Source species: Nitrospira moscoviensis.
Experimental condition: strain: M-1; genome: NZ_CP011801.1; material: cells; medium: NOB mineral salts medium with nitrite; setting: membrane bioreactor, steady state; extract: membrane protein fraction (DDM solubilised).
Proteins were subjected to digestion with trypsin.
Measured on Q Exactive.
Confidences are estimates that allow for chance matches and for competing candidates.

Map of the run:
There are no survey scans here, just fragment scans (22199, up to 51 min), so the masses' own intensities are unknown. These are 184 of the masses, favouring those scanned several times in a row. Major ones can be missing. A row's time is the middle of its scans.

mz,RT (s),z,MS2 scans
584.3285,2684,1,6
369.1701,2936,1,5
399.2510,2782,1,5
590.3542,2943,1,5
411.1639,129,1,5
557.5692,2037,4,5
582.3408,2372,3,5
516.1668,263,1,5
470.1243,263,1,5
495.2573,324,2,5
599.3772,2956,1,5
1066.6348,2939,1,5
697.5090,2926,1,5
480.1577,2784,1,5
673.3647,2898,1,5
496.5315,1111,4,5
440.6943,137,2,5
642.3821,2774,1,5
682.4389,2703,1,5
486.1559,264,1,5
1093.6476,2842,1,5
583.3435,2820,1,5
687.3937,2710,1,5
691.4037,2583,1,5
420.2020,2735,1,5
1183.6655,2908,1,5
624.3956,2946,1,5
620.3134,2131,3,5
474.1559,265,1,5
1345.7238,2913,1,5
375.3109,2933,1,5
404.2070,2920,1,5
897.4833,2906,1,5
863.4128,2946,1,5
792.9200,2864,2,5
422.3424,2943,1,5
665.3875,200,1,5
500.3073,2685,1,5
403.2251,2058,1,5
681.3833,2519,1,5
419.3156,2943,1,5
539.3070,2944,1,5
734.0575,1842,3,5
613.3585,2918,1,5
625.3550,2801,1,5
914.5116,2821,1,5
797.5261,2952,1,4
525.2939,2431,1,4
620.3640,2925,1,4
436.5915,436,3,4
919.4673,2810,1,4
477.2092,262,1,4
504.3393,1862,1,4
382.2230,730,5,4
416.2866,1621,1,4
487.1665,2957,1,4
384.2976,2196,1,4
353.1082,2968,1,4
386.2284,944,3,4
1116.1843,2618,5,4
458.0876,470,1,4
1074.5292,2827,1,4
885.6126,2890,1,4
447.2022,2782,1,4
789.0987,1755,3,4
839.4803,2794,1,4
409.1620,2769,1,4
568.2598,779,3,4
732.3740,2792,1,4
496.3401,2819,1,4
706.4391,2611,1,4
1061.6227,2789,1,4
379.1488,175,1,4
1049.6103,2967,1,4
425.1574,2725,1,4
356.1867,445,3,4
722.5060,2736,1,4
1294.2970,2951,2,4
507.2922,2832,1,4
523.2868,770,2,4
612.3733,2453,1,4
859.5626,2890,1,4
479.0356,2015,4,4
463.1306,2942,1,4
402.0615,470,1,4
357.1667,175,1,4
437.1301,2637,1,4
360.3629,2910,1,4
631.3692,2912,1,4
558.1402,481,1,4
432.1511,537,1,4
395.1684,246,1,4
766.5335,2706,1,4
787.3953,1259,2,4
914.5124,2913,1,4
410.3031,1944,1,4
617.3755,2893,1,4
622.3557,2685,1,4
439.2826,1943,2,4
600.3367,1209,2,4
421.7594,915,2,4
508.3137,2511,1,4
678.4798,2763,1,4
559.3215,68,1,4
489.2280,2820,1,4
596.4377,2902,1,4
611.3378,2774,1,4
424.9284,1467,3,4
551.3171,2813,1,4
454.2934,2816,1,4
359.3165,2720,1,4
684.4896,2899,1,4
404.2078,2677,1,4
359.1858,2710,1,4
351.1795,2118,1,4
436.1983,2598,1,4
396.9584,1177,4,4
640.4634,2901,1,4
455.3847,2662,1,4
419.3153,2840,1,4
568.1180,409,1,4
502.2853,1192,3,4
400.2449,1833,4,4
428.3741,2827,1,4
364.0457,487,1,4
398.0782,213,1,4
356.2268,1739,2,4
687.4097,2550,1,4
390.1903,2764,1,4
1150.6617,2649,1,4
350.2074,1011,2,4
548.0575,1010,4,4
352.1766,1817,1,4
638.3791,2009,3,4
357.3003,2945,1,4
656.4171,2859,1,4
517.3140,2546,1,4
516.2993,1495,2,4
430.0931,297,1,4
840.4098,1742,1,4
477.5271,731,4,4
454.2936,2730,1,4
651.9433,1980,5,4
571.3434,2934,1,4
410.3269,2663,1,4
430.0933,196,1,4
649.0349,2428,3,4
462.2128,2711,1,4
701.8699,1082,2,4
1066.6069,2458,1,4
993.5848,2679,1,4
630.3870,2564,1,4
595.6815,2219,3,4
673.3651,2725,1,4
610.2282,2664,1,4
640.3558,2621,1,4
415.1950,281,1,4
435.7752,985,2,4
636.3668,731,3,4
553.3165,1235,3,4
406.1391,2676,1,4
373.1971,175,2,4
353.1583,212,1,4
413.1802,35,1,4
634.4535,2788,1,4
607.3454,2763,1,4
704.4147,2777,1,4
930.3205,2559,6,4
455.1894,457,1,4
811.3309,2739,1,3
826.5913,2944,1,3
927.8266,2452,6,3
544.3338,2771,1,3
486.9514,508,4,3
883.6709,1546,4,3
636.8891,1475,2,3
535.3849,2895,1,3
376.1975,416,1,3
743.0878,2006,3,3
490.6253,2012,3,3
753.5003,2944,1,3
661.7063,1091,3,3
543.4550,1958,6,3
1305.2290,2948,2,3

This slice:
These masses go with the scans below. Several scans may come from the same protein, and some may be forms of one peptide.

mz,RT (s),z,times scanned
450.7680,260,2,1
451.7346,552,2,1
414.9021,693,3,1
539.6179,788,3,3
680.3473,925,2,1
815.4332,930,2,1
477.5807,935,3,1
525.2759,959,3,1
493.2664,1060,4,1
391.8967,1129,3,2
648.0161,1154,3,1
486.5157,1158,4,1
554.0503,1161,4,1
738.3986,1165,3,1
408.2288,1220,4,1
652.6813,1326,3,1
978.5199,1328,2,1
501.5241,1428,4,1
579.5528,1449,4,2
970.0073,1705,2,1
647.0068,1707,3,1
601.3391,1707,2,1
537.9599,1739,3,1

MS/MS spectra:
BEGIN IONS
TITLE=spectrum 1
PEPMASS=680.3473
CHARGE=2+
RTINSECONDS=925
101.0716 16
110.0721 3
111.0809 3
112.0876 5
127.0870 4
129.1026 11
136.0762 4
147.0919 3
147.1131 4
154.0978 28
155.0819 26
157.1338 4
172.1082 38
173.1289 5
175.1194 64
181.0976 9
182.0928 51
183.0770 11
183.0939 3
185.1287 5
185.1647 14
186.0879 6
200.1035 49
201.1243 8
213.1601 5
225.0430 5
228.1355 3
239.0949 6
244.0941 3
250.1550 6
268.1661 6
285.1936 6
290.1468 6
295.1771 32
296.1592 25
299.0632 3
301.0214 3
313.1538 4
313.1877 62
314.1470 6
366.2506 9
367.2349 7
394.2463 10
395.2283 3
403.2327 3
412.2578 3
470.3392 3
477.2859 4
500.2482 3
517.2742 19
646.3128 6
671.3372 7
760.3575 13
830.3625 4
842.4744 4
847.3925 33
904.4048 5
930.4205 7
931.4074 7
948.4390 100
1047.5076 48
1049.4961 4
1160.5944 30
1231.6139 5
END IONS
Sequence: QALVTSNENLDR
Est. probability: 99%
Source protein: OmpA-like domain-containing protein (NITMOv2_2507, A0A0K2GD97)
Marked peaks: y1 +R = 175.1194, y2 +D = 290.1468, y3 +L = 403.2327, y4 +N = 517.2742, y5 +E = 646.3128, y6 +N = 760.3575, y7 +S = 847.3925, y8 +T = 948.4390, y9 +V = 1047.5076, y10 +L = 1160.5944, b2 +QA = 200.1035, b3 +L = 313.1877, b4 +V = 412.2578, y4-NH3 = 500.2482, y7-NH3 = 830.3625, y8-NH3 = 931.4074, b2-H2O = 182.0928, b2-NH3 = 183.0770, b3-H2O = 295.1771, b3-NH3 = 296.1592, b4-H2O = 394.2463, b4-NH3 = 395.2283, a1 = 101.0716, a2 = 172.1082, a3 = 285.1936, parent-H2O(2+) = 671.3372, internal AL-CO = 157.1338, internal VT-CO = 173.1289, internal AL = 185.1287, internal LV-CO = 185.1647, internal VT = 201.1243, internal LV = 213.1601, internal NL = 228.1355, internal NE = 244.0941, Imm-R-NH3 = 112.0876, b2-H2O M+1 = 183.0939

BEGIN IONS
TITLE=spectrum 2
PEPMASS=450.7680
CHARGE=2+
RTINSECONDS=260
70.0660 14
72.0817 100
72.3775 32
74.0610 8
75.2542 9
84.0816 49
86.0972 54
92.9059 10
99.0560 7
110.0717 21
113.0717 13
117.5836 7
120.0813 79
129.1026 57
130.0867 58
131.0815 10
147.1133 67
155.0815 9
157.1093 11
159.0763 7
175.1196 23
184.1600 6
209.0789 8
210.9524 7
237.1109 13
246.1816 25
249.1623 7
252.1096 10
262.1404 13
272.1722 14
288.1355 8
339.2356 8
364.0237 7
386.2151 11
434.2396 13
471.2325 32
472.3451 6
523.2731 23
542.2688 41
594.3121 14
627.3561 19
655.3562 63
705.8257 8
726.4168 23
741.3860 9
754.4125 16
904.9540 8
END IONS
Sequence: RQADALVK
Est. probability: 98%
Source protein: OmpA-like domain-containing protein (NITMOv2_2507, A0A0K2GD97)
Marked peaks: y1 +K = 147.1133, y2 +V = 246.1816, b4 = 471.2325, b5 +A = 542.2688, b6 +L = 655.3562, y1-H2O = 129.1026, y1-NH3 = 130.0867, y7-H2O = 726.4168, a6 = 627.3561, Imm-V = 72.0817, Imm-K-NH3 = 84.0816, Imm-L/I = 86.0972

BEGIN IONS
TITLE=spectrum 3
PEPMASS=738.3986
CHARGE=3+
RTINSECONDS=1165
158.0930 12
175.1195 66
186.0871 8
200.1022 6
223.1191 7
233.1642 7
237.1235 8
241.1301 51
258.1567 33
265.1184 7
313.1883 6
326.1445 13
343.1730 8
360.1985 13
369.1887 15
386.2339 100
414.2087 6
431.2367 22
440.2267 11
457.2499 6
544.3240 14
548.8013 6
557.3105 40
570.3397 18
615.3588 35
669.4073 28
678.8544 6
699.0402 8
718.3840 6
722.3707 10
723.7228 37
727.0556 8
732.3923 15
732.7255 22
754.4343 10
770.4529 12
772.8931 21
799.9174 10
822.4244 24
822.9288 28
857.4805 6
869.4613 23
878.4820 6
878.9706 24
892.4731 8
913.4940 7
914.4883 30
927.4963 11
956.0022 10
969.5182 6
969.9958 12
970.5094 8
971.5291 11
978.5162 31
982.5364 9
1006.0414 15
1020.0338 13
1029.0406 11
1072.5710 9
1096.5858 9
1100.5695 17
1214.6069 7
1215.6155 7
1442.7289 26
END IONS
Sequence: TRQALVTSNENLDRALAGQR
Est. probability: 99%
Source protein: OmpA-like domain-containing protein (NITMOv2_2507, A0A0K2GD97)
Marked peaks: y1 +R = 175.1195, y3 +GQ = 360.1985, y4 +A = 431.2367, y5 +L = 544.3240, y6 +A = 615.3588, y7(2+) +R = 386.2339, y10(2+) +NLD = 557.3105, y12(2+) +NE = 678.8544, y13(2+) +S = 722.3707, y14(2+) +T = 772.8931, y15(2+) +V = 822.4244, y16(2+) +L = 878.9706, y17(2+) +A = 914.4883, y18(2+) +Q = 978.5162, b2 +TR = 258.1567, b4 +QA = 457.2499, b5 +L = 570.3397, b6 +V = 669.4073, b7 +T = 770.4529, b8 +S = 857.4805, b9 +N = 971.5291, b10 +E = 1100.5695, b11 +N = 1214.6069, b13 +LD = 1442.7289, b14(2+) +R = 799.9174, b17(2+) +ALA = 927.4963, b18(2+) +G = 956.0022, b19(2+) +Q = 1020.0338, y1-NH3 = 158.0930, y3-NH3 = 343.1730, y4-NH3 = 414.2087, y7-NH3 = 754.4343, y8-NH3 = 869.4613, y9-NH3 = 982.5364, y10-NH3 = 1096.5858, y10-NH3(2+) = 548.8013, y18-H2O(2+) = 969.5182, y18-NH3(2+) = 969.9958, b2-NH3 = 241.1301, b3-NH3 = 369.1887, b4-NH3 = 440.2267, a10 = 1072.5710, parent-H2O(3+) = 732.3923, parent-NH3(3+) = 732.7255, internal GQ = 186.0871, internal QA = 200.1022, internal QAL = 313.1883, y15(2+) M+1 = 822.9288, b11 M+1 = 1215.6155

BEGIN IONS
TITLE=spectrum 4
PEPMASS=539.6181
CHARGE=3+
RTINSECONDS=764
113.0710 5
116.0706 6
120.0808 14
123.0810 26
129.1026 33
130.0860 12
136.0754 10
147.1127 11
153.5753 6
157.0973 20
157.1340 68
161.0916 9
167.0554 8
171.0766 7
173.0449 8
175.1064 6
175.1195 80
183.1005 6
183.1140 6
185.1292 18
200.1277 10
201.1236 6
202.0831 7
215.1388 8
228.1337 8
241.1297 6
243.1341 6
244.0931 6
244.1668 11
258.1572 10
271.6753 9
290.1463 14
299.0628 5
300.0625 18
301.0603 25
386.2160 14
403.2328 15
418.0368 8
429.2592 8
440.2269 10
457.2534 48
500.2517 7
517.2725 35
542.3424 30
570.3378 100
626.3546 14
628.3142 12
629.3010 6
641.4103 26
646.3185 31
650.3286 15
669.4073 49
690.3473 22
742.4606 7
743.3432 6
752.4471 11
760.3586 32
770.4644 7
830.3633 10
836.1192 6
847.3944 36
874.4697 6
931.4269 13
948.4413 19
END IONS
Relative to scan 1, this peptide measures about 257.15 Da heavier. The peaks in common include that scan's y1, y2, y3, y4, y5, y6, y7 and y8. Moved by the same mass: scan 1's b2 to 457.2534 (b4 here), b3 to 570.3378 (b5 here), b4 to 669.4073 (b6 here).
Sequence: TRQALVTSNENLDR
Est. probability: 99%
Source protein: OmpA-like domain-containing protein (NITMOv2_2507, A0A0K2GD97)
Marked peaks: y1 +R = 175.1195, y2 +D = 290.1463, y3 +L = 403.2328, y4 +N = 517.2725, y5 +E = 646.3185, y6 +N = 760.3586, y7 +S = 847.3944, y8 +T = 948.4413, b2 +TR = 258.1572, b3 +Q = 386.2160, b4 +A = 457.2534, b5 +L = 570.3378, b6 +V = 669.4073, y4-NH3 = 500.2517, y7-NH3 = 830.3633, b2-NH3 = 241.1297, b4-NH3 = 440.2269, b7-H2O = 752.4471, a4 = 429.2592, a5 = 542.3424, a6 = 641.4103, internal AL-CO = 157.1340, internal VT-H2O = 183.1140, internal AL = 185.1292, internal VT = 201.1236, internal SN = 202.0831, internal NL = 228.1337, internal NE = 244.0931

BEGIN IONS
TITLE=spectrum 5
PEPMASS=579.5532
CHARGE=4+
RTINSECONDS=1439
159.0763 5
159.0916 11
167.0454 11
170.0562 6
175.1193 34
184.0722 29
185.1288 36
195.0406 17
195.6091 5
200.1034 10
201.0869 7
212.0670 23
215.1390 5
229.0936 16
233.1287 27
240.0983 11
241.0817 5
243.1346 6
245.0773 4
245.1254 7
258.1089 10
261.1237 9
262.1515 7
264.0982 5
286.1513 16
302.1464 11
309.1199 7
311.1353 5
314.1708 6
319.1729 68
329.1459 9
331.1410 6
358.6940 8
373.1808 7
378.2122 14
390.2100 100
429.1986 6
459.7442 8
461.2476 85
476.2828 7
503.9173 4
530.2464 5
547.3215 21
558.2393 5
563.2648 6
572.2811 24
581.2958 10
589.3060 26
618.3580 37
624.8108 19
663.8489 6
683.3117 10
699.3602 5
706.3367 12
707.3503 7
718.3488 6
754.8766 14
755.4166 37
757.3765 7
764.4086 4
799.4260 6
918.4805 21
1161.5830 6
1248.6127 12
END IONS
Sequence: ALEDEKAKLAQELSAEQAAGSR
Est. probability: 99%
Source protein: OmpA-like domain-containing protein (NITMOv2_2507, A0A0K2GD97)
Marked peaks: y1 +R = 175.1193, y2 +S = 262.1515, y3 +G = 319.1729, y4 +A = 390.2100, y4(2+) = 195.6091, y5 +A = 461.2476, y6 +Q = 589.3060, y7 +E = 718.3488, b2 +AL = 185.1288, b3 +E = 314.1708, b4 +D = 429.1986, b5 +E = 558.2393, b7 +KA = 757.3765, b12(2+) = 663.8489, b15(2+) +LSA = 799.4260, y2-NH3 = 245.1254, y3-NH3 = 302.1464, y4-NH3 = 373.1808, y6-NH3 = 572.2811, y6-H2O(2+) = 286.1513, y14-NH3(2+) = 707.3503, a5 = 530.2464, internal SA = 159.0763, internal AQ = 200.1034, internal AE = 201.0869, internal LE-CO = 215.1390, internal QE-H2O = 240.0983, internal LE = 243.1346, internal ED = 245.0773, internal QE = 258.1089, internal AQE-H2O = 311.1353, internal AQE = 329.1459
Probable co-eluting peptide: NNPYSGWYHAATTVR (3+, m/z 579.61): b2 = 229.0936, y4 = 476.2828, y5 = 547.3215, y6 = 618.3580, y7 = 755.4166, y8 = 918.4805, y10 = 1161.5830, y11 = 1248.6127

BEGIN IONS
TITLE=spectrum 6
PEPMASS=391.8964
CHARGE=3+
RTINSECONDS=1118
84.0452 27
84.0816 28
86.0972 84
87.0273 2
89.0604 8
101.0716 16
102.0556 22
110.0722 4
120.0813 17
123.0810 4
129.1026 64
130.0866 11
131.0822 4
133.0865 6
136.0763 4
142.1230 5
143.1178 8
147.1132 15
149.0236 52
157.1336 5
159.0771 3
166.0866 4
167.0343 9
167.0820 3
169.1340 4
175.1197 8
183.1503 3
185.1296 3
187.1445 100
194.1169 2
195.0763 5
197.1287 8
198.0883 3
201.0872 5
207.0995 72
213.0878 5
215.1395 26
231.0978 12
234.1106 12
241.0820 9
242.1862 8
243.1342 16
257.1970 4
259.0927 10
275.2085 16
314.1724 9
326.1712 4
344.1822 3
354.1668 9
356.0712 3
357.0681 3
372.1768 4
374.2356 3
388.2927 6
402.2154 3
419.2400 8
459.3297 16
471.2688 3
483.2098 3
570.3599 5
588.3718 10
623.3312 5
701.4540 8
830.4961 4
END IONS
Sequence: TLEELEALKK
Est. probability: 99%
Source protein: OmpA-like domain-containing protein (NITMOv2_2507, A0A0K2GD97)
Marked peaks: y1 +K = 147.1132, y2 +K = 275.2085, y3 +L = 388.2927, y4 +A = 459.3297, y5 +E = 588.3718, y6 +L = 701.4540, y7 +E = 830.4961, b2 +TL = 215.1395, b3 +E = 344.1822, y1-H2O = 129.1026, y1-NH3 = 130.0866, y2-H2O = 257.1970, y5-H2O = 570.3599, y8-H2O(2+) = 471.2688, b2-H2O = 197.1287, b3-H2O = 326.1712, a2 = 187.1445, internal LEA = 314.1724, internal LEE-H2O = 354.1668, internal LEE = 372.1768, Imm-E-H2O = 84.0452, Imm-K-NH3 = 84.0816, Imm-L/I = 86.0972, Imm-E = 102.0556

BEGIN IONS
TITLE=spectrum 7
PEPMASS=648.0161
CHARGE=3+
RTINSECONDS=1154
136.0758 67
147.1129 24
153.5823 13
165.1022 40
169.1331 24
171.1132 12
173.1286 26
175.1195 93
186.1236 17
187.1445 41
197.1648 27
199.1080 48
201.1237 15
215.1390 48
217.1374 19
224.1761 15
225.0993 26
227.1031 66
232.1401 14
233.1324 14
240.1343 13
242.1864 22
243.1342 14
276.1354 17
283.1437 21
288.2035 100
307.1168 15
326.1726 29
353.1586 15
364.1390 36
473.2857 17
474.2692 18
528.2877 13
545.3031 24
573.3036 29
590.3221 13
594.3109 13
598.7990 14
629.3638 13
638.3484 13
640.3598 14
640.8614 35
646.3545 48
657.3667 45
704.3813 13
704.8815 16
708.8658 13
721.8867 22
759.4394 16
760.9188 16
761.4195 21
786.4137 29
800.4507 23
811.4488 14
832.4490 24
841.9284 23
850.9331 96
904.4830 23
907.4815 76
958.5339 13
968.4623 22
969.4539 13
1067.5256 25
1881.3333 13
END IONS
Sequence: KLEEEARQAQITAGELR
Est. probability: 99%
Source protein: OmpA-like domain-containing protein (NITMOv2_2507, A0A0K2GD97)
Marked peaks: y1 +R = 175.1195, y2 +L = 288.2035, y4 +GE = 474.2692, y5 +A = 545.3031, y6 +T = 646.3545, y7 +I = 759.4394, y9 +AQ = 958.5339, y12(2+) +ARQ = 657.3667, y13(2+) +E = 721.8867, y14(2+) +E = 786.4137, y15(2+) +E = 850.9331, y16(2+) +L = 907.4815, b2 +KL = 242.1864, y15-H2O(2+) = 841.9284, b2-H2O = 224.1761

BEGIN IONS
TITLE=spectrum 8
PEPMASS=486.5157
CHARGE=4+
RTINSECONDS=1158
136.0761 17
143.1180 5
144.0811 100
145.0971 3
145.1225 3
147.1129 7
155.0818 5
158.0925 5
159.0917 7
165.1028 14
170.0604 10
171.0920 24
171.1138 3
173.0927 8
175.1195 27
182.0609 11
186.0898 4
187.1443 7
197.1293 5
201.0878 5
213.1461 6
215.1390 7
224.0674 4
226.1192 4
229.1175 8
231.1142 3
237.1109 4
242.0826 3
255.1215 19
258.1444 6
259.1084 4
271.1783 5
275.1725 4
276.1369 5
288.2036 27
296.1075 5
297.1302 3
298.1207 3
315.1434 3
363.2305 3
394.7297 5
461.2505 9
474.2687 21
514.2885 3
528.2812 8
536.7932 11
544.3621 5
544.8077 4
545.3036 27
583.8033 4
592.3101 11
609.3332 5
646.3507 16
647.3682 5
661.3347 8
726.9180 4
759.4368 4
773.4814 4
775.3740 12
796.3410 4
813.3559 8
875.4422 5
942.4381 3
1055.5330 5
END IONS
Sequence: KLEEEARQAQITAGELR selected as M+1
Est. probability: 90%
Source protein: OmpA-like domain-containing protein (NITMOv2_2507, A0A0K2GD97)
Marked peaks: y1 +R = 175.1195, y2 +L = 288.2036, y4 +GE = 474.2687, y5 +A = 545.3036, y6 +T = 646.3507, y7 +I = 759.4368, b9 = 1055.5330, b9(2+) = 528.2812, b10(2+) +Q = 592.3101, y1-NH3 = 158.0925, y2-NH3 = 271.1783, b10-NH3(2+) = 583.8033

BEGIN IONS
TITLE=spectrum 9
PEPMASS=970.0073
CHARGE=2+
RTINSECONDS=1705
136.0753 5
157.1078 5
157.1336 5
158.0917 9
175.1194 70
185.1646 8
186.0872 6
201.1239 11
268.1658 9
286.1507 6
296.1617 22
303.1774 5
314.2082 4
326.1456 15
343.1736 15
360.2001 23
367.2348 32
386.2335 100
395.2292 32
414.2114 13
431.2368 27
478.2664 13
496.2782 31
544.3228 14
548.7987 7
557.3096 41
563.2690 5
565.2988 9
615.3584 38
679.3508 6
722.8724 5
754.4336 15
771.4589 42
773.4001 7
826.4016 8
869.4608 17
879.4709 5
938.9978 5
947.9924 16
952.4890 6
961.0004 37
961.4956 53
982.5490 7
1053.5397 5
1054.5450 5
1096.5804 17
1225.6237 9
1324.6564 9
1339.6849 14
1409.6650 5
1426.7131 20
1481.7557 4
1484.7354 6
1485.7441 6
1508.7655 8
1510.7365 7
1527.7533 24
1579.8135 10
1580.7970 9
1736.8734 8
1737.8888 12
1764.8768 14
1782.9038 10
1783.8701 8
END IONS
Against scan 3, the neutral mass is about 274.17 Da lighter. Recurring here: scan 3's y1, y3, y4, y5, y6 and y10(2+). Shifted by that mass: that scan's b5 to 296.1617 (b3 here), b6 to 395.2292 (b4 here), b7 to 496.2782 (b5 here), b10 to 826.4016 (b8 here).
Sequence: [Gln->pyro-Glu]-QALVTSNENLDRALAGQR
Est. probability: 99%
Source protein: OmpA-like domain-containing protein (NITMOv2_2507, A0A0K2GD97)
Marked peaks: y1 +R = 175.1194, y2 +Q = 303.1774, y3 +G = 360.2001, y4 +A = 431.2368, y5 +L = 544.3228, y6 +A = 615.3584, y7 +R = 771.4589, y10(2+) +NLD = 557.3096, b3 +[Gln->pyro-Glu]-QAL = 296.1617, b4 +V = 395.2292, b5 +T = 496.2782, b8 +SNE = 826.4016, b12 = 1324.6564, b14 +AL = 1508.7655, b15 +A = 1579.8135, b17 +GQ = 1764.8768, y1-H2O = 157.1078, y1-NH3 = 158.0917, y2-NH3 = 286.1507, y3-NH3 = 343.1736, y4-NH3 = 414.2114, y7-NH3 = 754.4336, y8-NH3 = 869.4608, y9-NH3 = 982.5490, y10-NH3 = 1096.5804, y10-NH3(2+) = 548.7987, y11-NH3 = 1225.6237, y12-NH3 = 1339.6849, y13-NH3 = 1426.7131, y14-NH3 = 1527.7533, b5-H2O = 478.2664, b6-H2O = 565.2988, b7-H2O = 679.3508, a3 = 268.1658, a4 = 367.2348, parent-H2O(2+) = 961.0004, parent-NH3(2+) = 961.4956, internal GQ = 186.0872, internal VT = 201.1239, internal LVT = 314.2082

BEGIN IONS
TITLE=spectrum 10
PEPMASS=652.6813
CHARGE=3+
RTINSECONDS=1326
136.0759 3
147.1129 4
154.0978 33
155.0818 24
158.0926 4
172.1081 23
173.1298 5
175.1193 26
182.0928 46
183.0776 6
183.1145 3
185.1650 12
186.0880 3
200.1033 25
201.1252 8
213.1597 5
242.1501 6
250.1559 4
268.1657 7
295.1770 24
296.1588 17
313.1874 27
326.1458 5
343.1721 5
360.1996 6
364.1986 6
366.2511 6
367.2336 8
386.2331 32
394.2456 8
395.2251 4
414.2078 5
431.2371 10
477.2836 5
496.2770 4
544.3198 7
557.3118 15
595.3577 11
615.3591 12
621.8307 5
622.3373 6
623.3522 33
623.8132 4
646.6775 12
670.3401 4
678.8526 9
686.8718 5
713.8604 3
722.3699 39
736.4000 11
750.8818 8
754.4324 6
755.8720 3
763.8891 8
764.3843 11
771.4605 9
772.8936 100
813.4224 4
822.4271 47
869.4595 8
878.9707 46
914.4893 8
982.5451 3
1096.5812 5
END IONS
Against scan 9, this peptide measures about 17.02 Da heavier. The peaks in common include that scan's y1, y3, y4, y5, y6, y7 and y10(2+). Shifted by that mass: that scan's b3 to 313.1874.
Sequence: QALVTSNENLDRALAGQR
Est. probability: 99%
Source protein: OmpA-like domain-containing protein (NITMOv2_2507, A0A0K2GD97)
Marked peaks: y1 +R = 175.1193, y3 +GQ = 360.1996, y4 +A = 431.2371, y5 +L = 544.3198, y6 +A = 615.3591, y7 +R = 771.4605, y7(2+) = 386.2331, y10(2+) +NLD = 557.3118, y11(2+) +E = 621.8307, y12(2+) +N = 678.8526, y13(2+) +S = 722.3699, y14(2+) +T = 772.8936, y15(2+) +V = 822.4271, y16(2+) +L = 878.9707, y17(2+) +A = 914.4893, b2 +QA = 200.1033, b3 +L = 313.1874, y1-NH3 = 158.0926, y3-NH3 = 343.1721, y4-NH3 = 414.2078, y7-NH3 = 754.4324, y8-NH3 = 869.4595, y9-NH3 = 982.5451, y10-NH3 = 1096.5812, y12-NH3(2+) = 670.3401, y13-NH3(2+) = 713.8604, y14-H2O(2+) = 763.8891, y14-NH3(2+) = 764.3843, y15-H2O(2+) = 813.4224, b2-H2O = 182.0928, b2-NH3 = 183.0776, b3-H2O = 295.1770, b3-NH3 = 296.1588, b4-H2O = 394.2456, b4-NH3 = 395.2251, b5-NH3 = 496.2770, a2 = 172.1081, parent-H2O(3+) = 646.6775, internal VT-CO = 173.1298, internal VT-H2O = 183.1145, internal LV-CO = 185.1650, internal GQ = 186.0880, internal VT = 201.1252, internal LV = 213.1597, internal LAG = 242.1501, y11(2+) M+1 = 622.3373

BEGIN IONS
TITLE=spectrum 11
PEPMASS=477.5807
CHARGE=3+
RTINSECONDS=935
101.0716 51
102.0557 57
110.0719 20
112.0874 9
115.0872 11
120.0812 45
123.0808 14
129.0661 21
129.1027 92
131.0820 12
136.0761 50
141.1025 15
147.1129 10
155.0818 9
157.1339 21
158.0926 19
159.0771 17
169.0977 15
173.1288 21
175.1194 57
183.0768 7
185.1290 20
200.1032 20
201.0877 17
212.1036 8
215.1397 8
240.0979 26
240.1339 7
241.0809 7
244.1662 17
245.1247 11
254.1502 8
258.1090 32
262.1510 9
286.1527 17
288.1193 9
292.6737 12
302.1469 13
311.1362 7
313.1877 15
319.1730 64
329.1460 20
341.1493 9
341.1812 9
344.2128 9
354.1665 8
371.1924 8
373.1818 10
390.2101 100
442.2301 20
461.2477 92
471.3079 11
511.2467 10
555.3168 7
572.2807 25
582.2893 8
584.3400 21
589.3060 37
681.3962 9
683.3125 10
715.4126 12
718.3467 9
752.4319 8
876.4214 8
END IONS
Against scan 5, the neutral mass is about 884.46 Da lighter. The peaks in common include scan 5's y1, y2, y3, y4, y5, y6 and y7.
Sequence: LAQELSAEQAAGSR
Est. probability: 99%
Source protein: OmpA-like domain-containing protein (NITMOv2_2507, A0A0K2GD97)
Marked peaks: y1 +R = 175.1194, y2 +S = 262.1510, y3 +G = 319.1730, y4 +A = 390.2101, y5 +A = 461.2477, y6 +Q = 589.3060, y7 +E = 718.3467, y9 +SA = 876.4214, b2 +LA = 185.1290, b3 +Q = 313.1877, b4 +E = 442.2301, b5 +L = 555.3168, y1-NH3 = 158.0926, y2-NH3 = 245.1247, y3-NH3 = 302.1469, y4-NH3 = 373.1818, y6-NH3 = 572.2807, y6-H2O(2+) = 286.1527, a2 = 157.1339, internal AG = 129.0661, internal SA-CO = 131.0820, internal SA = 159.0771, internal AE-H2O = 183.0768, internal AQ = 200.1032, internal AE = 201.0877, internal QE-H2O = 240.0979, internal QE = 258.1090, internal SAE = 288.1193, internal AQE-H2O = 311.1362, internal AQE = 329.1460, internal QEL = 371.1924, Imm-Q = 101.0716, Imm-E = 102.0557, Imm-R-NH3 = 112.0874

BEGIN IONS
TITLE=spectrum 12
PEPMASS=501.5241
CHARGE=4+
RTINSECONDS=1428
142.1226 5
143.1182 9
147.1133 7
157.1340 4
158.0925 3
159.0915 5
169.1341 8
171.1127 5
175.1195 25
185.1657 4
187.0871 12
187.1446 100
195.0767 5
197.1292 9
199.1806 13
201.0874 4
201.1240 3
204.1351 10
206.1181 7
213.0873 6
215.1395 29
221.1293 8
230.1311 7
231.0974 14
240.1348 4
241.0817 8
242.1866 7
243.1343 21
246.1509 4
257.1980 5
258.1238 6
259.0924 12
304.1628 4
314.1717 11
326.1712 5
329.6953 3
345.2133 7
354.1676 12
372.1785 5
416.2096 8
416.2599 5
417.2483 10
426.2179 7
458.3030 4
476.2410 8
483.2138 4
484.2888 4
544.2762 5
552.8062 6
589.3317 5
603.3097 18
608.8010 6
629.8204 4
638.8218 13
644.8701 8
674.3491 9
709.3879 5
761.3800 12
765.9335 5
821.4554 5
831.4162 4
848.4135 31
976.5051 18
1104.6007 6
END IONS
Relative to scan 6, the neutral mass is about 829.40 Da heavier. Recurring here: scan 6's b2. Shifted by that mass: scan 6's y1 to 976.5051 (y9 here), y2 to 1104.6007 (y10 here).
Sequence: TLEELEALKKSSAGELER
Est. probability: 99%
Source protein: OmpA-like domain-containing protein (NITMOv2_2507, A0A0K2GD97)
Marked peaks: y1 +R = 175.1195, y2 +E = 304.1628, y3 +L = 417.2483, y5 +GE = 603.3097, y6 +A = 674.3491, y7 +S = 761.3800, y8 +S = 848.4135, y9 +K = 976.5051, y9(3+) = 326.1712, y10 +K = 1104.6007, y10(2+) = 552.8062, y12(2+) +AL = 644.8701, y13(2+) +E = 709.3879, y14(2+) +L = 765.9335, b2 +TL = 215.1395, y1-NH3 = 158.0925, y15-H2O(2+) = 821.4554, b2-H2O = 197.1292, a2 = 187.1446, internal EA = 201.0874, internal EE-CO = 231.0974, internal EE-H2O = 241.0817, internal LK = 242.1866, internal LE = 243.1343, internal KK = 257.1980, internal EE = 259.0924, internal LEA = 314.1717, internal LEE-H2O = 354.1676, internal LEE = 372.1785

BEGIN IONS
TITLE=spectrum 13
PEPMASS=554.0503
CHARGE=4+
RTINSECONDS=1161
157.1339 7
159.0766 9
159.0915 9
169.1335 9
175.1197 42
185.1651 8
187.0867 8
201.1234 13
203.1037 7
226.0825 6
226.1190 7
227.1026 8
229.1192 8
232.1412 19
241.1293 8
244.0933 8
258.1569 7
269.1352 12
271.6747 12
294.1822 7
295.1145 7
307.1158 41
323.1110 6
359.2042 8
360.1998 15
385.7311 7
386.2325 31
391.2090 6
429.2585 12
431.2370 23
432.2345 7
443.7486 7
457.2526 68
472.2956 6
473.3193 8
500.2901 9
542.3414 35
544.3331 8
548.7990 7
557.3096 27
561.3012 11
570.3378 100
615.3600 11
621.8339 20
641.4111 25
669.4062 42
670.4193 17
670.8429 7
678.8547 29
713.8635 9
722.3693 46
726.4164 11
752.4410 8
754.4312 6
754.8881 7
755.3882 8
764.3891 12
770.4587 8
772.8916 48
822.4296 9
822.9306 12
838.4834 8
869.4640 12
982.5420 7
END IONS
Same neutral mass as scan 3, at another charge and at about the same time. Recurring here: scan 3's y4, y6, y7(2+), y10(2+), y12(2+), y13(2+), y14(2+) and y15(2+).
Sequence: TRQALVTSNENLDRALAGQR
Est. probability: 99%
Source protein: OmpA-like domain-containing protein (NITMOv2_2507, A0A0K2GD97)
Marked peaks: y1 +R = 175.1197, y3 +GQ = 360.1998, y4 +A = 431.2370, y6 +AL = 615.3600, y7(2+) +R = 386.2325, y8(2+) +D = 443.7486, y9(2+) +L = 500.2901, y10(2+) +N = 557.3096, y11(2+) +E = 621.8339, y12(2+) +N = 678.8547, y13(2+) +S = 722.3693, y14(2+) +T = 772.8916, y15(2+) +V = 822.4296, b2 +TR = 258.1569, b4 +QA = 457.2526, b5 +L = 570.3378, b6 +V = 669.4062, b7 +T = 770.4587, b7(2+) = 385.7311, y7-NH3 = 754.4312, y8-NH3 = 869.4640, y9-NH3 = 982.5420, y10-NH3(2+) = 548.7990, y13-NH3(2+) = 713.8635, y14-NH3(2+) = 764.3891, b2-NH3 = 241.1293, b7-H2O = 752.4410, a4 = 429.2585, a5 = 542.3414, a6 = 641.4111, internal VT = 201.1234, internal NE-H2O = 226.0825, internal LD = 229.1192, internal NE = 244.0933, y15(2+) M+1 = 822.9306

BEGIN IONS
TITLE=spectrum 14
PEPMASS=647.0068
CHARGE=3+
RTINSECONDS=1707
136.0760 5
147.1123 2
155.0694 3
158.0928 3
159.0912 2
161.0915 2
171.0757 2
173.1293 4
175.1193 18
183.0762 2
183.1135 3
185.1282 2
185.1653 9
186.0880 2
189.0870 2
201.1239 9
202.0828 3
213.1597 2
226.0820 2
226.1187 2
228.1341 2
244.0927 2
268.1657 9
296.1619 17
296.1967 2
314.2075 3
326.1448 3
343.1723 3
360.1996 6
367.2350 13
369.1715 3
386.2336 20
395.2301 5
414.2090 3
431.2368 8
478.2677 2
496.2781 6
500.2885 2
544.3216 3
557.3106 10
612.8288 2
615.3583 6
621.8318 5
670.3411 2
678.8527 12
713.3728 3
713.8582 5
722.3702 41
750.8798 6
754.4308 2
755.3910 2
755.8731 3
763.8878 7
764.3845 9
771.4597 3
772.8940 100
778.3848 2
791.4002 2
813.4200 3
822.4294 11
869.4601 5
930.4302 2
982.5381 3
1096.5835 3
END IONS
Same neutral mass as scan 9, in a different charge state and at about the same time. Shared peaks include scan 9's b5, y1, y3, y4, y5, y6, y7 and y10(2+).
Sequence: [Gln->pyro-Glu]-QALVTSNENLDRALAGQR
Est. probability: 99%
Source protein: OmpA-like domain-containing protein (NITMOv2_2507, A0A0K2GD97)
Marked peaks: y1 +R = 175.1193, y3 +GQ = 360.1996, y4 +A = 431.2368, y5 +L = 544.3216, y6 +A = 615.3583, y7 +R = 771.4597, y7(2+) = 386.2336, y9(2+) +LD = 500.2885, y10(2+) +N = 557.3106, y11(2+) +E = 621.8318, y12(2+) +N = 678.8527, y13(2+) +S = 722.3702, y14(2+) +T = 772.8940, y15(2+) +V = 822.4294, b2 +[Gln->pyro-Glu]-QA = 183.0762, b3 +L = 296.1619, b4 +V = 395.2301, b5 +T = 496.2781, y1-NH3 = 158.0928, y3-NH3 = 343.1723, y4-NH3 = 414.2090, y7-NH3 = 754.4308, y8-NH3 = 869.4601, y9-NH3 = 982.5381, y10-NH3 = 1096.5835, y11-H2O(2+) = 612.8288, y12-NH3(2+) = 670.3411, y13-NH3(2+) = 713.8582, y14-H2O(2+) = 763.8878, y14-NH3(2+) = 764.3845, y15-H2O(2+) = 813.4200, b5-H2O = 478.2677, a3 = 268.1657, a4 = 367.2350, internal TS-CO = 161.0915, internal TS-H2O = 171.0757, internal VT-CO = 173.1293, internal VT-H2O = 183.1135, internal AL = 185.1282, internal LV-CO = 185.1653, internal GQ = 186.0880, internal TS = 189.0870, internal VT = 201.1239, internal SN = 202.0828, internal LV = 213.1597, internal NE-H2O = 226.0820, internal NL = 228.1341, internal NE = 244.0927, internal LVT-H2O = 296.1967, internal LVT = 314.2075

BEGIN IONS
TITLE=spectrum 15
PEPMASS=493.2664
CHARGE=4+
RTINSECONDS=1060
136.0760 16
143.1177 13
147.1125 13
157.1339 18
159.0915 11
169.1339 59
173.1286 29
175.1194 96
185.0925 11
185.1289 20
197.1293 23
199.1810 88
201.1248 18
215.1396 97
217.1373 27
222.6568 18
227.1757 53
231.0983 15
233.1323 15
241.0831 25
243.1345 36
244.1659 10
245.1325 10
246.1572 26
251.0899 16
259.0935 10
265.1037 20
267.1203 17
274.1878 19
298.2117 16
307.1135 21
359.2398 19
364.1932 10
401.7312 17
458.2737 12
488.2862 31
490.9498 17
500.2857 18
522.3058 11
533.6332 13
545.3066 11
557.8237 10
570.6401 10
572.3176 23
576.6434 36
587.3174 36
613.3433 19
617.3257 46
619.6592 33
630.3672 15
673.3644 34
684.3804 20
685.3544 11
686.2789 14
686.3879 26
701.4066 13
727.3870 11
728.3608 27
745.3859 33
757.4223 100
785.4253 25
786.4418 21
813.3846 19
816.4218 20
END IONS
Sequence: LEEEARQAQITAGELRR
Est. probability: 99%
Source protein: OmpA-like domain-containing protein (NITMOv2_2507, A0A0K2GD97)
Marked peaks: y1 +R = 175.1194, y3(2+) +LR = 222.6568, y5 +GE = 630.3672, y6 +A = 701.4066, y7(2+) +T = 401.7312, y8(2+) +I = 458.2737, y9(2+) +Q = 522.3058, y10(2+) +A = 557.8237, y14(3+) = 533.6332, y15(3+) +E = 576.6434, y16(3+) +E = 619.6592, b2 +LE = 243.1345, b6 = 728.3608, y5-NH3 = 613.3433, y6-NH3 = 684.3804, y7-NH3 = 785.4253, a2 = 215.1396

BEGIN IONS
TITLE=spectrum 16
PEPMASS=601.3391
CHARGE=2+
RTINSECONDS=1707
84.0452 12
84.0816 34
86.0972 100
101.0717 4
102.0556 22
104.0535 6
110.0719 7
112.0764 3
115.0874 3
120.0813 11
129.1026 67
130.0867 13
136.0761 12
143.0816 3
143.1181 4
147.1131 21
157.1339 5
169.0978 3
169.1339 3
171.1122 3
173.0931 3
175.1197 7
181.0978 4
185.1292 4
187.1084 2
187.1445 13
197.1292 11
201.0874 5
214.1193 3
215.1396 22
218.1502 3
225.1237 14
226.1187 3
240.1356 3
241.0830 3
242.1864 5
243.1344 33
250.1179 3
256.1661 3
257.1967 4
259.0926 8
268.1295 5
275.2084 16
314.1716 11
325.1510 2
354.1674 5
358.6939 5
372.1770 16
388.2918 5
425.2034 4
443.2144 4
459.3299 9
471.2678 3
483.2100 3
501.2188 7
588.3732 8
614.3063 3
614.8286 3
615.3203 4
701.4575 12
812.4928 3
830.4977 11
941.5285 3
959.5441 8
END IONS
Relative to scan 6, this peptide measures about 28.00 Da heavier. Shared peaks include scan 6's y1, y2, y3, y4, y5, y6 and y7. Moved by the same mass: scan 6's b2 to 243.1344, b3 to 372.1770.
Sequence: [Formyl]-TLEELEALKK
Est. probability: 85%
Source protein: OmpA-like domain-containing protein (NITMOv2_2507, A0A0K2GD97)
Marked peaks: y1 +K = 147.1131, y2 +K = 275.2084, y3 +L = 388.2918, y4 +A = 459.3299, y5 +E = 588.3732, y6 +L = 701.4575, y7 +E = 830.4977, y8 +E = 959.5441, b2 +[Formyl]-TL = 243.1344, b3 +E = 372.1770, b4 +E = 501.2188, b5 +L = 614.3063, y1-H2O = 129.1026, y1-NH3 = 130.0867, y2-H2O = 257.1967, y7-H2O = 812.4928, y8-H2O = 941.5285, y8-H2O(2+) = 471.2678, b2-H2O = 225.1237, b3-H2O = 354.1674, b4-H2O = 483.2100, a1 = 102.0556, a2 = 215.1396, internal AL-CO = 157.1339, internal EA-CO = 173.0931, internal AL = 185.1292, internal EA = 201.0874, internal EE-H2O = 241.0830, internal LK = 242.1864, internal EE = 259.0926, internal LEA = 314.1716, internal ELEA = 443.2144, Imm-E-H2O = 84.0452, Imm-K-NH3 = 84.0816, Imm-L/I = 86.0972

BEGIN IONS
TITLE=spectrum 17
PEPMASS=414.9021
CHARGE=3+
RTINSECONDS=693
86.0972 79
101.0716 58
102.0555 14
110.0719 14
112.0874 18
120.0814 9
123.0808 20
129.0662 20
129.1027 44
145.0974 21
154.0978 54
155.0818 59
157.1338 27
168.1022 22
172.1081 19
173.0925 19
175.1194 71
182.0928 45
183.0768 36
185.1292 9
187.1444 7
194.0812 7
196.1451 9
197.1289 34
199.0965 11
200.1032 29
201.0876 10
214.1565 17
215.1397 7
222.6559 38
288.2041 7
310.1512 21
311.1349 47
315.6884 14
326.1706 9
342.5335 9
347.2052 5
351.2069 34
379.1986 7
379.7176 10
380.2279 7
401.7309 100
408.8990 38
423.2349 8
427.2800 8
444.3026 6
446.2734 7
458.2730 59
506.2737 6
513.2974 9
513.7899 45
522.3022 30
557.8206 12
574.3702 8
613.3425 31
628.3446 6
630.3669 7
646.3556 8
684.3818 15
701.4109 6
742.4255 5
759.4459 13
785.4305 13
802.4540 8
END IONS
Against scan 15, this peptide measures about 727.35 Da lighter. Shared peaks include scan 15's y1, y3(2+), y5, y6, y7(2+), y8(2+), y9(2+) and y10(2+).
Sequence: QAQITAGELRR
Est. probability: 99%
Source protein: OmpA-like domain-containing protein (NITMOv2_2507, A0A0K2GD97)
Marked peaks: y1 +R = 175.1194, y3 +LR = 444.3026, y3(2+) = 222.6559, y5 +GE = 630.3669, y5(2+) = 315.6884, y6 +A = 701.4109, y6(2+) = 351.2069, y7 +T = 802.4540, y7(2+) = 401.7309, y8(2+) +I = 458.2730, y9(2+) +Q = 522.3022, y10(2+) +A = 557.8206, b2 +QA = 200.1032, y3-NH3 = 427.2800, y6-NH3 = 684.3818, y7-NH3 = 785.4305, y9-H2O(2+) = 513.2974, y9-NH3(2+) = 513.7899, b2-H2O = 182.0928, b2-NH3 = 183.0768, b3-H2O = 310.1512, b3-NH3 = 311.1349, b4-H2O = 423.2349, a1 = 101.0716, a2 = 172.1081, parent-H2O(3+) = 408.8990, internal AG = 129.0662, internal TA-CO = 145.0974, internal TA-H2O = 155.0818, internal TA = 173.0925, internal IT-CO = 187.1444, internal IT-H2O = 197.1289, internal IT = 215.1397, Imm-L/I = 86.0972, Imm-E = 102.0555, Imm-R-NH3 = 112.0874

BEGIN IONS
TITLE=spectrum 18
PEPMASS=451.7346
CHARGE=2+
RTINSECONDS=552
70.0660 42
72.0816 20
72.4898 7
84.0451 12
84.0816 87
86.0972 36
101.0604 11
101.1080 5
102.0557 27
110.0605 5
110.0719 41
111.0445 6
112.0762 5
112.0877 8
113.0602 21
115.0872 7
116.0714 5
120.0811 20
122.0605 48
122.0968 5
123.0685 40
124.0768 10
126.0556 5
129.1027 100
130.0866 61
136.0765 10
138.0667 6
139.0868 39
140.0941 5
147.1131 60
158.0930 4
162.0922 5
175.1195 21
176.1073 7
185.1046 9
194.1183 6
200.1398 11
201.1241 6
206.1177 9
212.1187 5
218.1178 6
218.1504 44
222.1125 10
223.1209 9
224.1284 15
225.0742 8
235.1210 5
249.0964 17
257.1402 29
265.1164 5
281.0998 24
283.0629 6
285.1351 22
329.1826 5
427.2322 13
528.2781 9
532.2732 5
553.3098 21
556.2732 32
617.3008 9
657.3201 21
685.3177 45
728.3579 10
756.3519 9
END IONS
Sequence: [Formyl]-RLEEEAK
Est. probability: 80%
Source protein: OmpA-like domain-containing protein (NITMOv2_2507, A0A0K2GD97), if the peptide is right
Marked peaks: y1 +K = 147.1131, y2 +A = 218.1504, b1 +[Formyl]-R = 185.1046, b3 +LE = 427.2322, b4 +E = 556.2732, b5 +E = 685.3177, b6 +A = 756.3519, y1-H2O = 129.1027, y1-NH3 = 130.0866, y2-H2O = 200.1398, y2-NH3 = 201.1241, y3-H2O = 329.1826, a4 = 528.2781, a5 = 657.3201, a6 = 728.3579, Imm-E-H2O = 84.0451, Imm-K-NH3 = 84.0816, Imm-L/I = 86.0972, Imm-K = 101.1080, Imm-E = 102.0557, Imm-R-NH3 = 112.0877

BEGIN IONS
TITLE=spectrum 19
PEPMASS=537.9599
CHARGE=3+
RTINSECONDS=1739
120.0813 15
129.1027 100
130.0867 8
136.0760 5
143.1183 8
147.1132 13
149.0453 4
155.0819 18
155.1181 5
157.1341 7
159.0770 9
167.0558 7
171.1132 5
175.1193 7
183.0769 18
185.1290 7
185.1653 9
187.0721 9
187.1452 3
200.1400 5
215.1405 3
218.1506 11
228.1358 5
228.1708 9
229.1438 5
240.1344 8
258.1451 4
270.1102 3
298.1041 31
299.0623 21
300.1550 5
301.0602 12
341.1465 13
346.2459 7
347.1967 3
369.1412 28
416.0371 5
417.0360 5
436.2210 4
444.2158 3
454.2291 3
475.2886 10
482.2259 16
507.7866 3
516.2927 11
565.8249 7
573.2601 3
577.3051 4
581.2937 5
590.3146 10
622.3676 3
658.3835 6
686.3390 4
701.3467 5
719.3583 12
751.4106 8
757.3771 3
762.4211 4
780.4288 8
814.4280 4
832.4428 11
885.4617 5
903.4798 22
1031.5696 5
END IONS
Sequence: [Gln->pyro-Glu]-QADALVKALEDEKAK
Est. probability: 99%
Source protein: OmpA-like domain-containing protein (NITMOv2_2507, A0A0K2GD97)
Marked peaks: y1 +K = 147.1132, y2 +A = 218.1506, y3 +K = 346.2459, y4 +E = 475.2886, y5 +D = 590.3146, y6 +E = 719.3583, y7 +L = 832.4428, y8 +A = 903.4798, y9 +K = 1031.5696, y9(2+) = 516.2927, y10(2+) +V = 565.8249, y11(2+) +L = 622.3676, b2 +[Gln->pyro-Glu]-QA = 183.0769, b3 +D = 298.1041, b4 +A = 369.1412, b5 +L = 482.2259, b6 +V = 581.2937, b8 +KA = 780.4288, y1-H2O = 129.1027, y1-NH3 = 130.0867, y2-H2O = 200.1400, y4-H2O(2+) = 229.1438, y6-H2O = 701.3467, y7-H2O = 814.4280, y8-H2O = 885.4617, b8-H2O = 762.4211, a2 = 155.0819, a3 = 270.1102, a4 = 341.1465, a5 = 454.2291, internal AL-CO = 157.1341, internal AD-CO = 159.0770, internal AL = 185.1290, internal AD = 187.0721, internal VK = 228.1708, internal EK-H2O = 240.1344, internal EK = 258.1451, internal DAL = 300.1550

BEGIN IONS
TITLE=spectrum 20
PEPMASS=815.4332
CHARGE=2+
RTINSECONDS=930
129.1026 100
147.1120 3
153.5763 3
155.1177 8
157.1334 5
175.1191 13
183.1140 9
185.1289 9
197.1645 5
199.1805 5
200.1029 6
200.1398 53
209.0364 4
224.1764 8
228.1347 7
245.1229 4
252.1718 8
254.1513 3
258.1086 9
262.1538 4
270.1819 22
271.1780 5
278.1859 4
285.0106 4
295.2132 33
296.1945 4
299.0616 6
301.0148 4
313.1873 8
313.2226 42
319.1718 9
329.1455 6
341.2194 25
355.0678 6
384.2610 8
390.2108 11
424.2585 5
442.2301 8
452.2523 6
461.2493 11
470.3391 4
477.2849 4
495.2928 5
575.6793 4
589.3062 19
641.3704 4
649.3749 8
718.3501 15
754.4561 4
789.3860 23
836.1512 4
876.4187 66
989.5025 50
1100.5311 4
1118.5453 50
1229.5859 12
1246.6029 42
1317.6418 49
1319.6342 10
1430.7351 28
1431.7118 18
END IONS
Against scan 11, this peptide measures about 199.13 Da heavier. The peaks in common include that scan's y1, y2, y3, y4, y5, y6, y7 and y9. Moved by the same mass: that scan's b2 to 384.2610 (b4 here).
Sequence: AKLAQELSAEQAAGSR
Est. probability: 99%
Source protein: OmpA-like domain-containing protein (NITMOv2_2507, A0A0K2GD97)
Marked peaks: y1 +R = 175.1191, y2 +S = 262.1538, y3 +G = 319.1718, y4 +A = 390.2108, y5 +A = 461.2493, y6 +Q = 589.3062, y7 +E = 718.3501, y8 +A = 789.3860, y9 +S = 876.4187, y10 +L = 989.5025, y11 +E = 1118.5453, y12 +Q = 1246.6029, y13 +A = 1317.6418, y14 +L = 1430.7351, b2 +AK = 200.1398, b3 +L = 313.2226, b4 +A = 384.2610, y2-NH3 = 245.1229, y11-H2O = 1100.5311, y12-NH3 = 1229.5859, b2-NH3 = 183.1140, b3-H2O = 295.2132, b3-NH3 = 296.1945, b5-NH3 = 495.2928, internal LA-CO = 157.1334, internal LA = 185.1289, internal AQ = 200.1029, internal QE = 258.1086, internal LAQ = 313.1873, internal AQE = 329.1455, internal LAQE = 442.2301

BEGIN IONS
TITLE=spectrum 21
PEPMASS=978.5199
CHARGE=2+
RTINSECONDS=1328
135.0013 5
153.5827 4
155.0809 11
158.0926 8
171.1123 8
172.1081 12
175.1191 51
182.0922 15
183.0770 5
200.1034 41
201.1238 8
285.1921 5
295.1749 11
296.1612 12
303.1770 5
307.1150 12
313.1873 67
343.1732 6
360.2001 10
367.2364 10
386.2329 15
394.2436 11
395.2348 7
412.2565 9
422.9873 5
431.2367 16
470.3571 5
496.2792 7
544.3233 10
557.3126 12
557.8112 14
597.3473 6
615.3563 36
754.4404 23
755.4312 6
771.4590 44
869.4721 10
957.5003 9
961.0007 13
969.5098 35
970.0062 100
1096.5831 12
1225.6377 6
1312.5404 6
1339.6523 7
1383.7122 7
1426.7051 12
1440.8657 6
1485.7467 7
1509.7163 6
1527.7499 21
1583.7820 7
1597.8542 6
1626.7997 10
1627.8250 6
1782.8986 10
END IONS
The same neutral mass as scan 10, at another charge and at about the same time. The peaks in common include that scan's b3, y1, y3, y4, y5, y6, y7 and y10(2+).
Sequence: QALVTSNENLDRALAGQR
Est. probability: 99%
Source protein: OmpA-like domain-containing protein (NITMOv2_2507, A0A0K2GD97)
Marked peaks: y1 +R = 175.1191, y2 +Q = 303.1770, y3 +G = 360.2001, y4 +A = 431.2367, y5 +L = 544.3233, y6 +A = 615.3563, y7 +R = 771.4590, y10(2+) +NLD = 557.3126, b2 +QA = 200.1034, b3 +L = 313.1873, b4 +V = 412.2565, y1-NH3 = 158.0926, y3-NH3 = 343.1732, y7-NH3 = 754.4404, y10-NH3 = 1096.5831, y11-NH3 = 1225.6377, y13-NH3 = 1426.7051, y14-NH3 = 1527.7499, b2-H2O = 182.0922, b2-NH3 = 183.0770, b3-H2O = 295.1749, b3-NH3 = 296.1612, b4-H2O = 394.2436, b5-NH3 = 496.2792, a2 = 172.1081, a3 = 285.1921, parent-H2O(2+) = 969.5098, parent-NH3(2+) = 970.0062, internal VT = 201.1238, y10(2+) M+1 = 557.8112

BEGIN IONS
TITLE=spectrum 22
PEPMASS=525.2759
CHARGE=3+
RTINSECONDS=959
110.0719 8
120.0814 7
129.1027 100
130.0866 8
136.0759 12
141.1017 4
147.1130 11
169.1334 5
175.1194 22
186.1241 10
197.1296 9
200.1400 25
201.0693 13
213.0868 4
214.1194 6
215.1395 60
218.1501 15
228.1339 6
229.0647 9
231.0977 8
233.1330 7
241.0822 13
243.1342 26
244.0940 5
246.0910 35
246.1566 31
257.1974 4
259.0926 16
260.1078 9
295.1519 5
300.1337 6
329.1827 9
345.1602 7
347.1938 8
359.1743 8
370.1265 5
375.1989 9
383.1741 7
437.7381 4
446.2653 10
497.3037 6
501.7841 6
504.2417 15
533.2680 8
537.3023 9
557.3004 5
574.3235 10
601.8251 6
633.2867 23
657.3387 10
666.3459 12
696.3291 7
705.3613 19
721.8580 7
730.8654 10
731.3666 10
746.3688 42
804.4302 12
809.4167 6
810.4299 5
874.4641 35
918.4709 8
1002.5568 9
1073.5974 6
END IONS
Sequence: LEEEAKKLEEEAR
Est. probability: 99%
Source protein: OmpA-like domain-containing protein (NITMOv2_2507, A0A0K2GD97)
Marked peaks: y1 +R = 175.1194, y2 +A = 246.1566, y3 +E = 375.1989, y4 +E = 504.2417, y5 +E = 633.2867, y6 +L = 746.3688, y7 +K = 874.4641, y7(2+) = 437.7381, y8 +K = 1002.5568, y8(2+) = 501.7841, y9 +A = 1073.5974, y9(2+) = 537.3023, y10(2+) +E = 601.8251, y11(2+) +E = 666.3459, y12(2+) +E = 730.8654, b2 +LE = 243.1342, y11-H2O(2+) = 657.3387, y12-H2O(2+) = 721.8580, b7-H2O = 810.4299, a2 = 215.1395, internal AK = 200.1400, internal EE-CO = 231.0977, internal EE-H2O = 241.0822, internal KK = 257.1974, internal EE = 259.0926, internal EAK = 329.1827, y12(2+) M+1 = 731.3666

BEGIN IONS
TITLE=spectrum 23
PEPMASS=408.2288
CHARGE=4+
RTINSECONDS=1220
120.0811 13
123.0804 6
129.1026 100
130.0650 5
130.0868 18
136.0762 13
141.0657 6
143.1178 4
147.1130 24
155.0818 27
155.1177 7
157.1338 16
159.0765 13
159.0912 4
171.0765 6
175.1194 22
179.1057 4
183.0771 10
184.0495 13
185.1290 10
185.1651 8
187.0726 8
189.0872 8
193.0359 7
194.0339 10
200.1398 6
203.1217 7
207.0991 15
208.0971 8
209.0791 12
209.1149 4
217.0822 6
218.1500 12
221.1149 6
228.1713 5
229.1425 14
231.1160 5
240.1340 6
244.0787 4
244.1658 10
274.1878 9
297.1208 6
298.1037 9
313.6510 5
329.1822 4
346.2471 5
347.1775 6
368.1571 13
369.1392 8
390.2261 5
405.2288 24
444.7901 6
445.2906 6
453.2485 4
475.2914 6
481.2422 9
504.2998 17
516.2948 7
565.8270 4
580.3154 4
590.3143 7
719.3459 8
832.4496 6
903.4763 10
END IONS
Sequence: QADALVKALEDEKAK selected as M+1
Est. probability: 99%
Source protein: OmpA-like domain-containing protein (NITMOv2_2507, A0A0K2GD97)
Marked peaks: y1 +K = 147.1130, y2 +A = 218.1500, y3 +K = 346.2471, y4 +E = 475.2914, y5 +D = 590.3143, y6 +E = 719.3459, y7 +L = 832.4496, y8 +A = 903.4763, y9(2+) +K = 516.2948, y10(2+) +V = 565.8270, y1-H2O = 129.1026, y1-NH3 = 130.0868, y2-H2O = 200.1398, y4-H2O(2+) = 229.1425, b2-NH3 = 183.0771, b3-H2O = 297.1208, b3-NH3 = 298.1037, b4-H2O = 368.1571, b4-NH3 = 369.1392, b5-H2O = 481.2422, b6-H2O = 580.3154, b8-H2O(2+) = 390.2261, internal EKA = 329.1822

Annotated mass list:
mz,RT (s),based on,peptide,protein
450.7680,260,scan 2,RQADALVK,OmpA-like domain-containing protein (A0A0K2GD97)
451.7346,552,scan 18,[Formyl]-RLEEEAK (uncertain),"OmpA-like domain-containing protein (A0A0K2GD97), if the peptide is right"
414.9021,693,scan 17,QAQITAGELRR,OmpA-like domain-containing protein (A0A0K2GD97)
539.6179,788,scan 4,TRQALVTSNENLDR,OmpA-like domain-containing protein (A0A0K2GD97)
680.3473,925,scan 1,QALVTSNENLDR,OmpA-like domain-containing protein (A0A0K2GD97)
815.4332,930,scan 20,AKLAQELSAEQAAGSR,OmpA-like domain-containing protein (A0A0K2GD97)
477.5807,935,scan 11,LAQELSAEQAAGSR,OmpA-like domain-containing protein (A0A0K2GD97)
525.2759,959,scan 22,LEEEAKKLEEEAR,OmpA-like domain-containing protein (A0A0K2GD97)
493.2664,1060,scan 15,LEEEARQAQITAGELRR,OmpA-like domain-containing protein (A0A0K2GD97)
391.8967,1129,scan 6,TLEELEALKK,OmpA-like domain-containing protein (A0A0K2GD97)
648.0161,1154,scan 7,KLEEEARQAQITAGELR,OmpA-like domain-containing protein (A0A0K2GD97)
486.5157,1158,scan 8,KLEEEARQAQITAGELR selected as M+1,OmpA-like domain-containing protein (A0A0K2GD97)
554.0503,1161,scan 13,TRQALVTSNENLDRALAGQR,OmpA-like domain-containing protein (A0A0K2GD97)
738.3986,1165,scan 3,TRQALVTSNENLDRALAGQR,OmpA-like domain-containing protein (A0A0K2GD97)
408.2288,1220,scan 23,QADALVKALEDEKAK selected as M+1,OmpA-like domain-containing protein (A0A0K2GD97)
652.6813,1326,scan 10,QALVTSNENLDRALAGQR,OmpA-like domain-containing protein (A0A0K2GD97)
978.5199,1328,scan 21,QALVTSNENLDRALAGQR,OmpA-like domain-containing protein (A0A0K2GD97)
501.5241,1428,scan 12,TLEELEALKKSSAGELER,OmpA-like domain-containing protein (A0A0K2GD97)
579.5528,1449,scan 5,ALEDEKAKLAQELSAEQAAGSR,OmpA-like domain-containing protein (A0A0K2GD97)
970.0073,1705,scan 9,[Gln->pyro-Glu]-QALVTSNENLDRALAGQR,OmpA-like domain-containing protein (A0A0K2GD97)
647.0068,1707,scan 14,[Gln->pyro-Glu]-QALVTSNENLDRALAGQR,OmpA-like domain-containing protein (A0A0K2GD97)
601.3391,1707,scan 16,[Formyl]-TLEELEALKK,OmpA-like domain-containing protein (A0A0K2GD97)
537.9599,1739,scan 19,[Gln->pyro-Glu]-QADALVKALEDEKAK,OmpA-like domain-containing protein (A0A0K2GD97)

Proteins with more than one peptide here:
- Scans 1, 2, 3, 4, 5, 6, 7, 8, 9, 10, 11, 12, 13, 14, 15, 16, 17, 19, 20, 21, 22 and 23: 15 peptides of OmpA-like domain-containing protein (NITMOv2_2507, A0A0K2GD97). These scans cover residues 28-45, 48-97 and 99-122 of its 513 residues. Scan 18 may belong here too.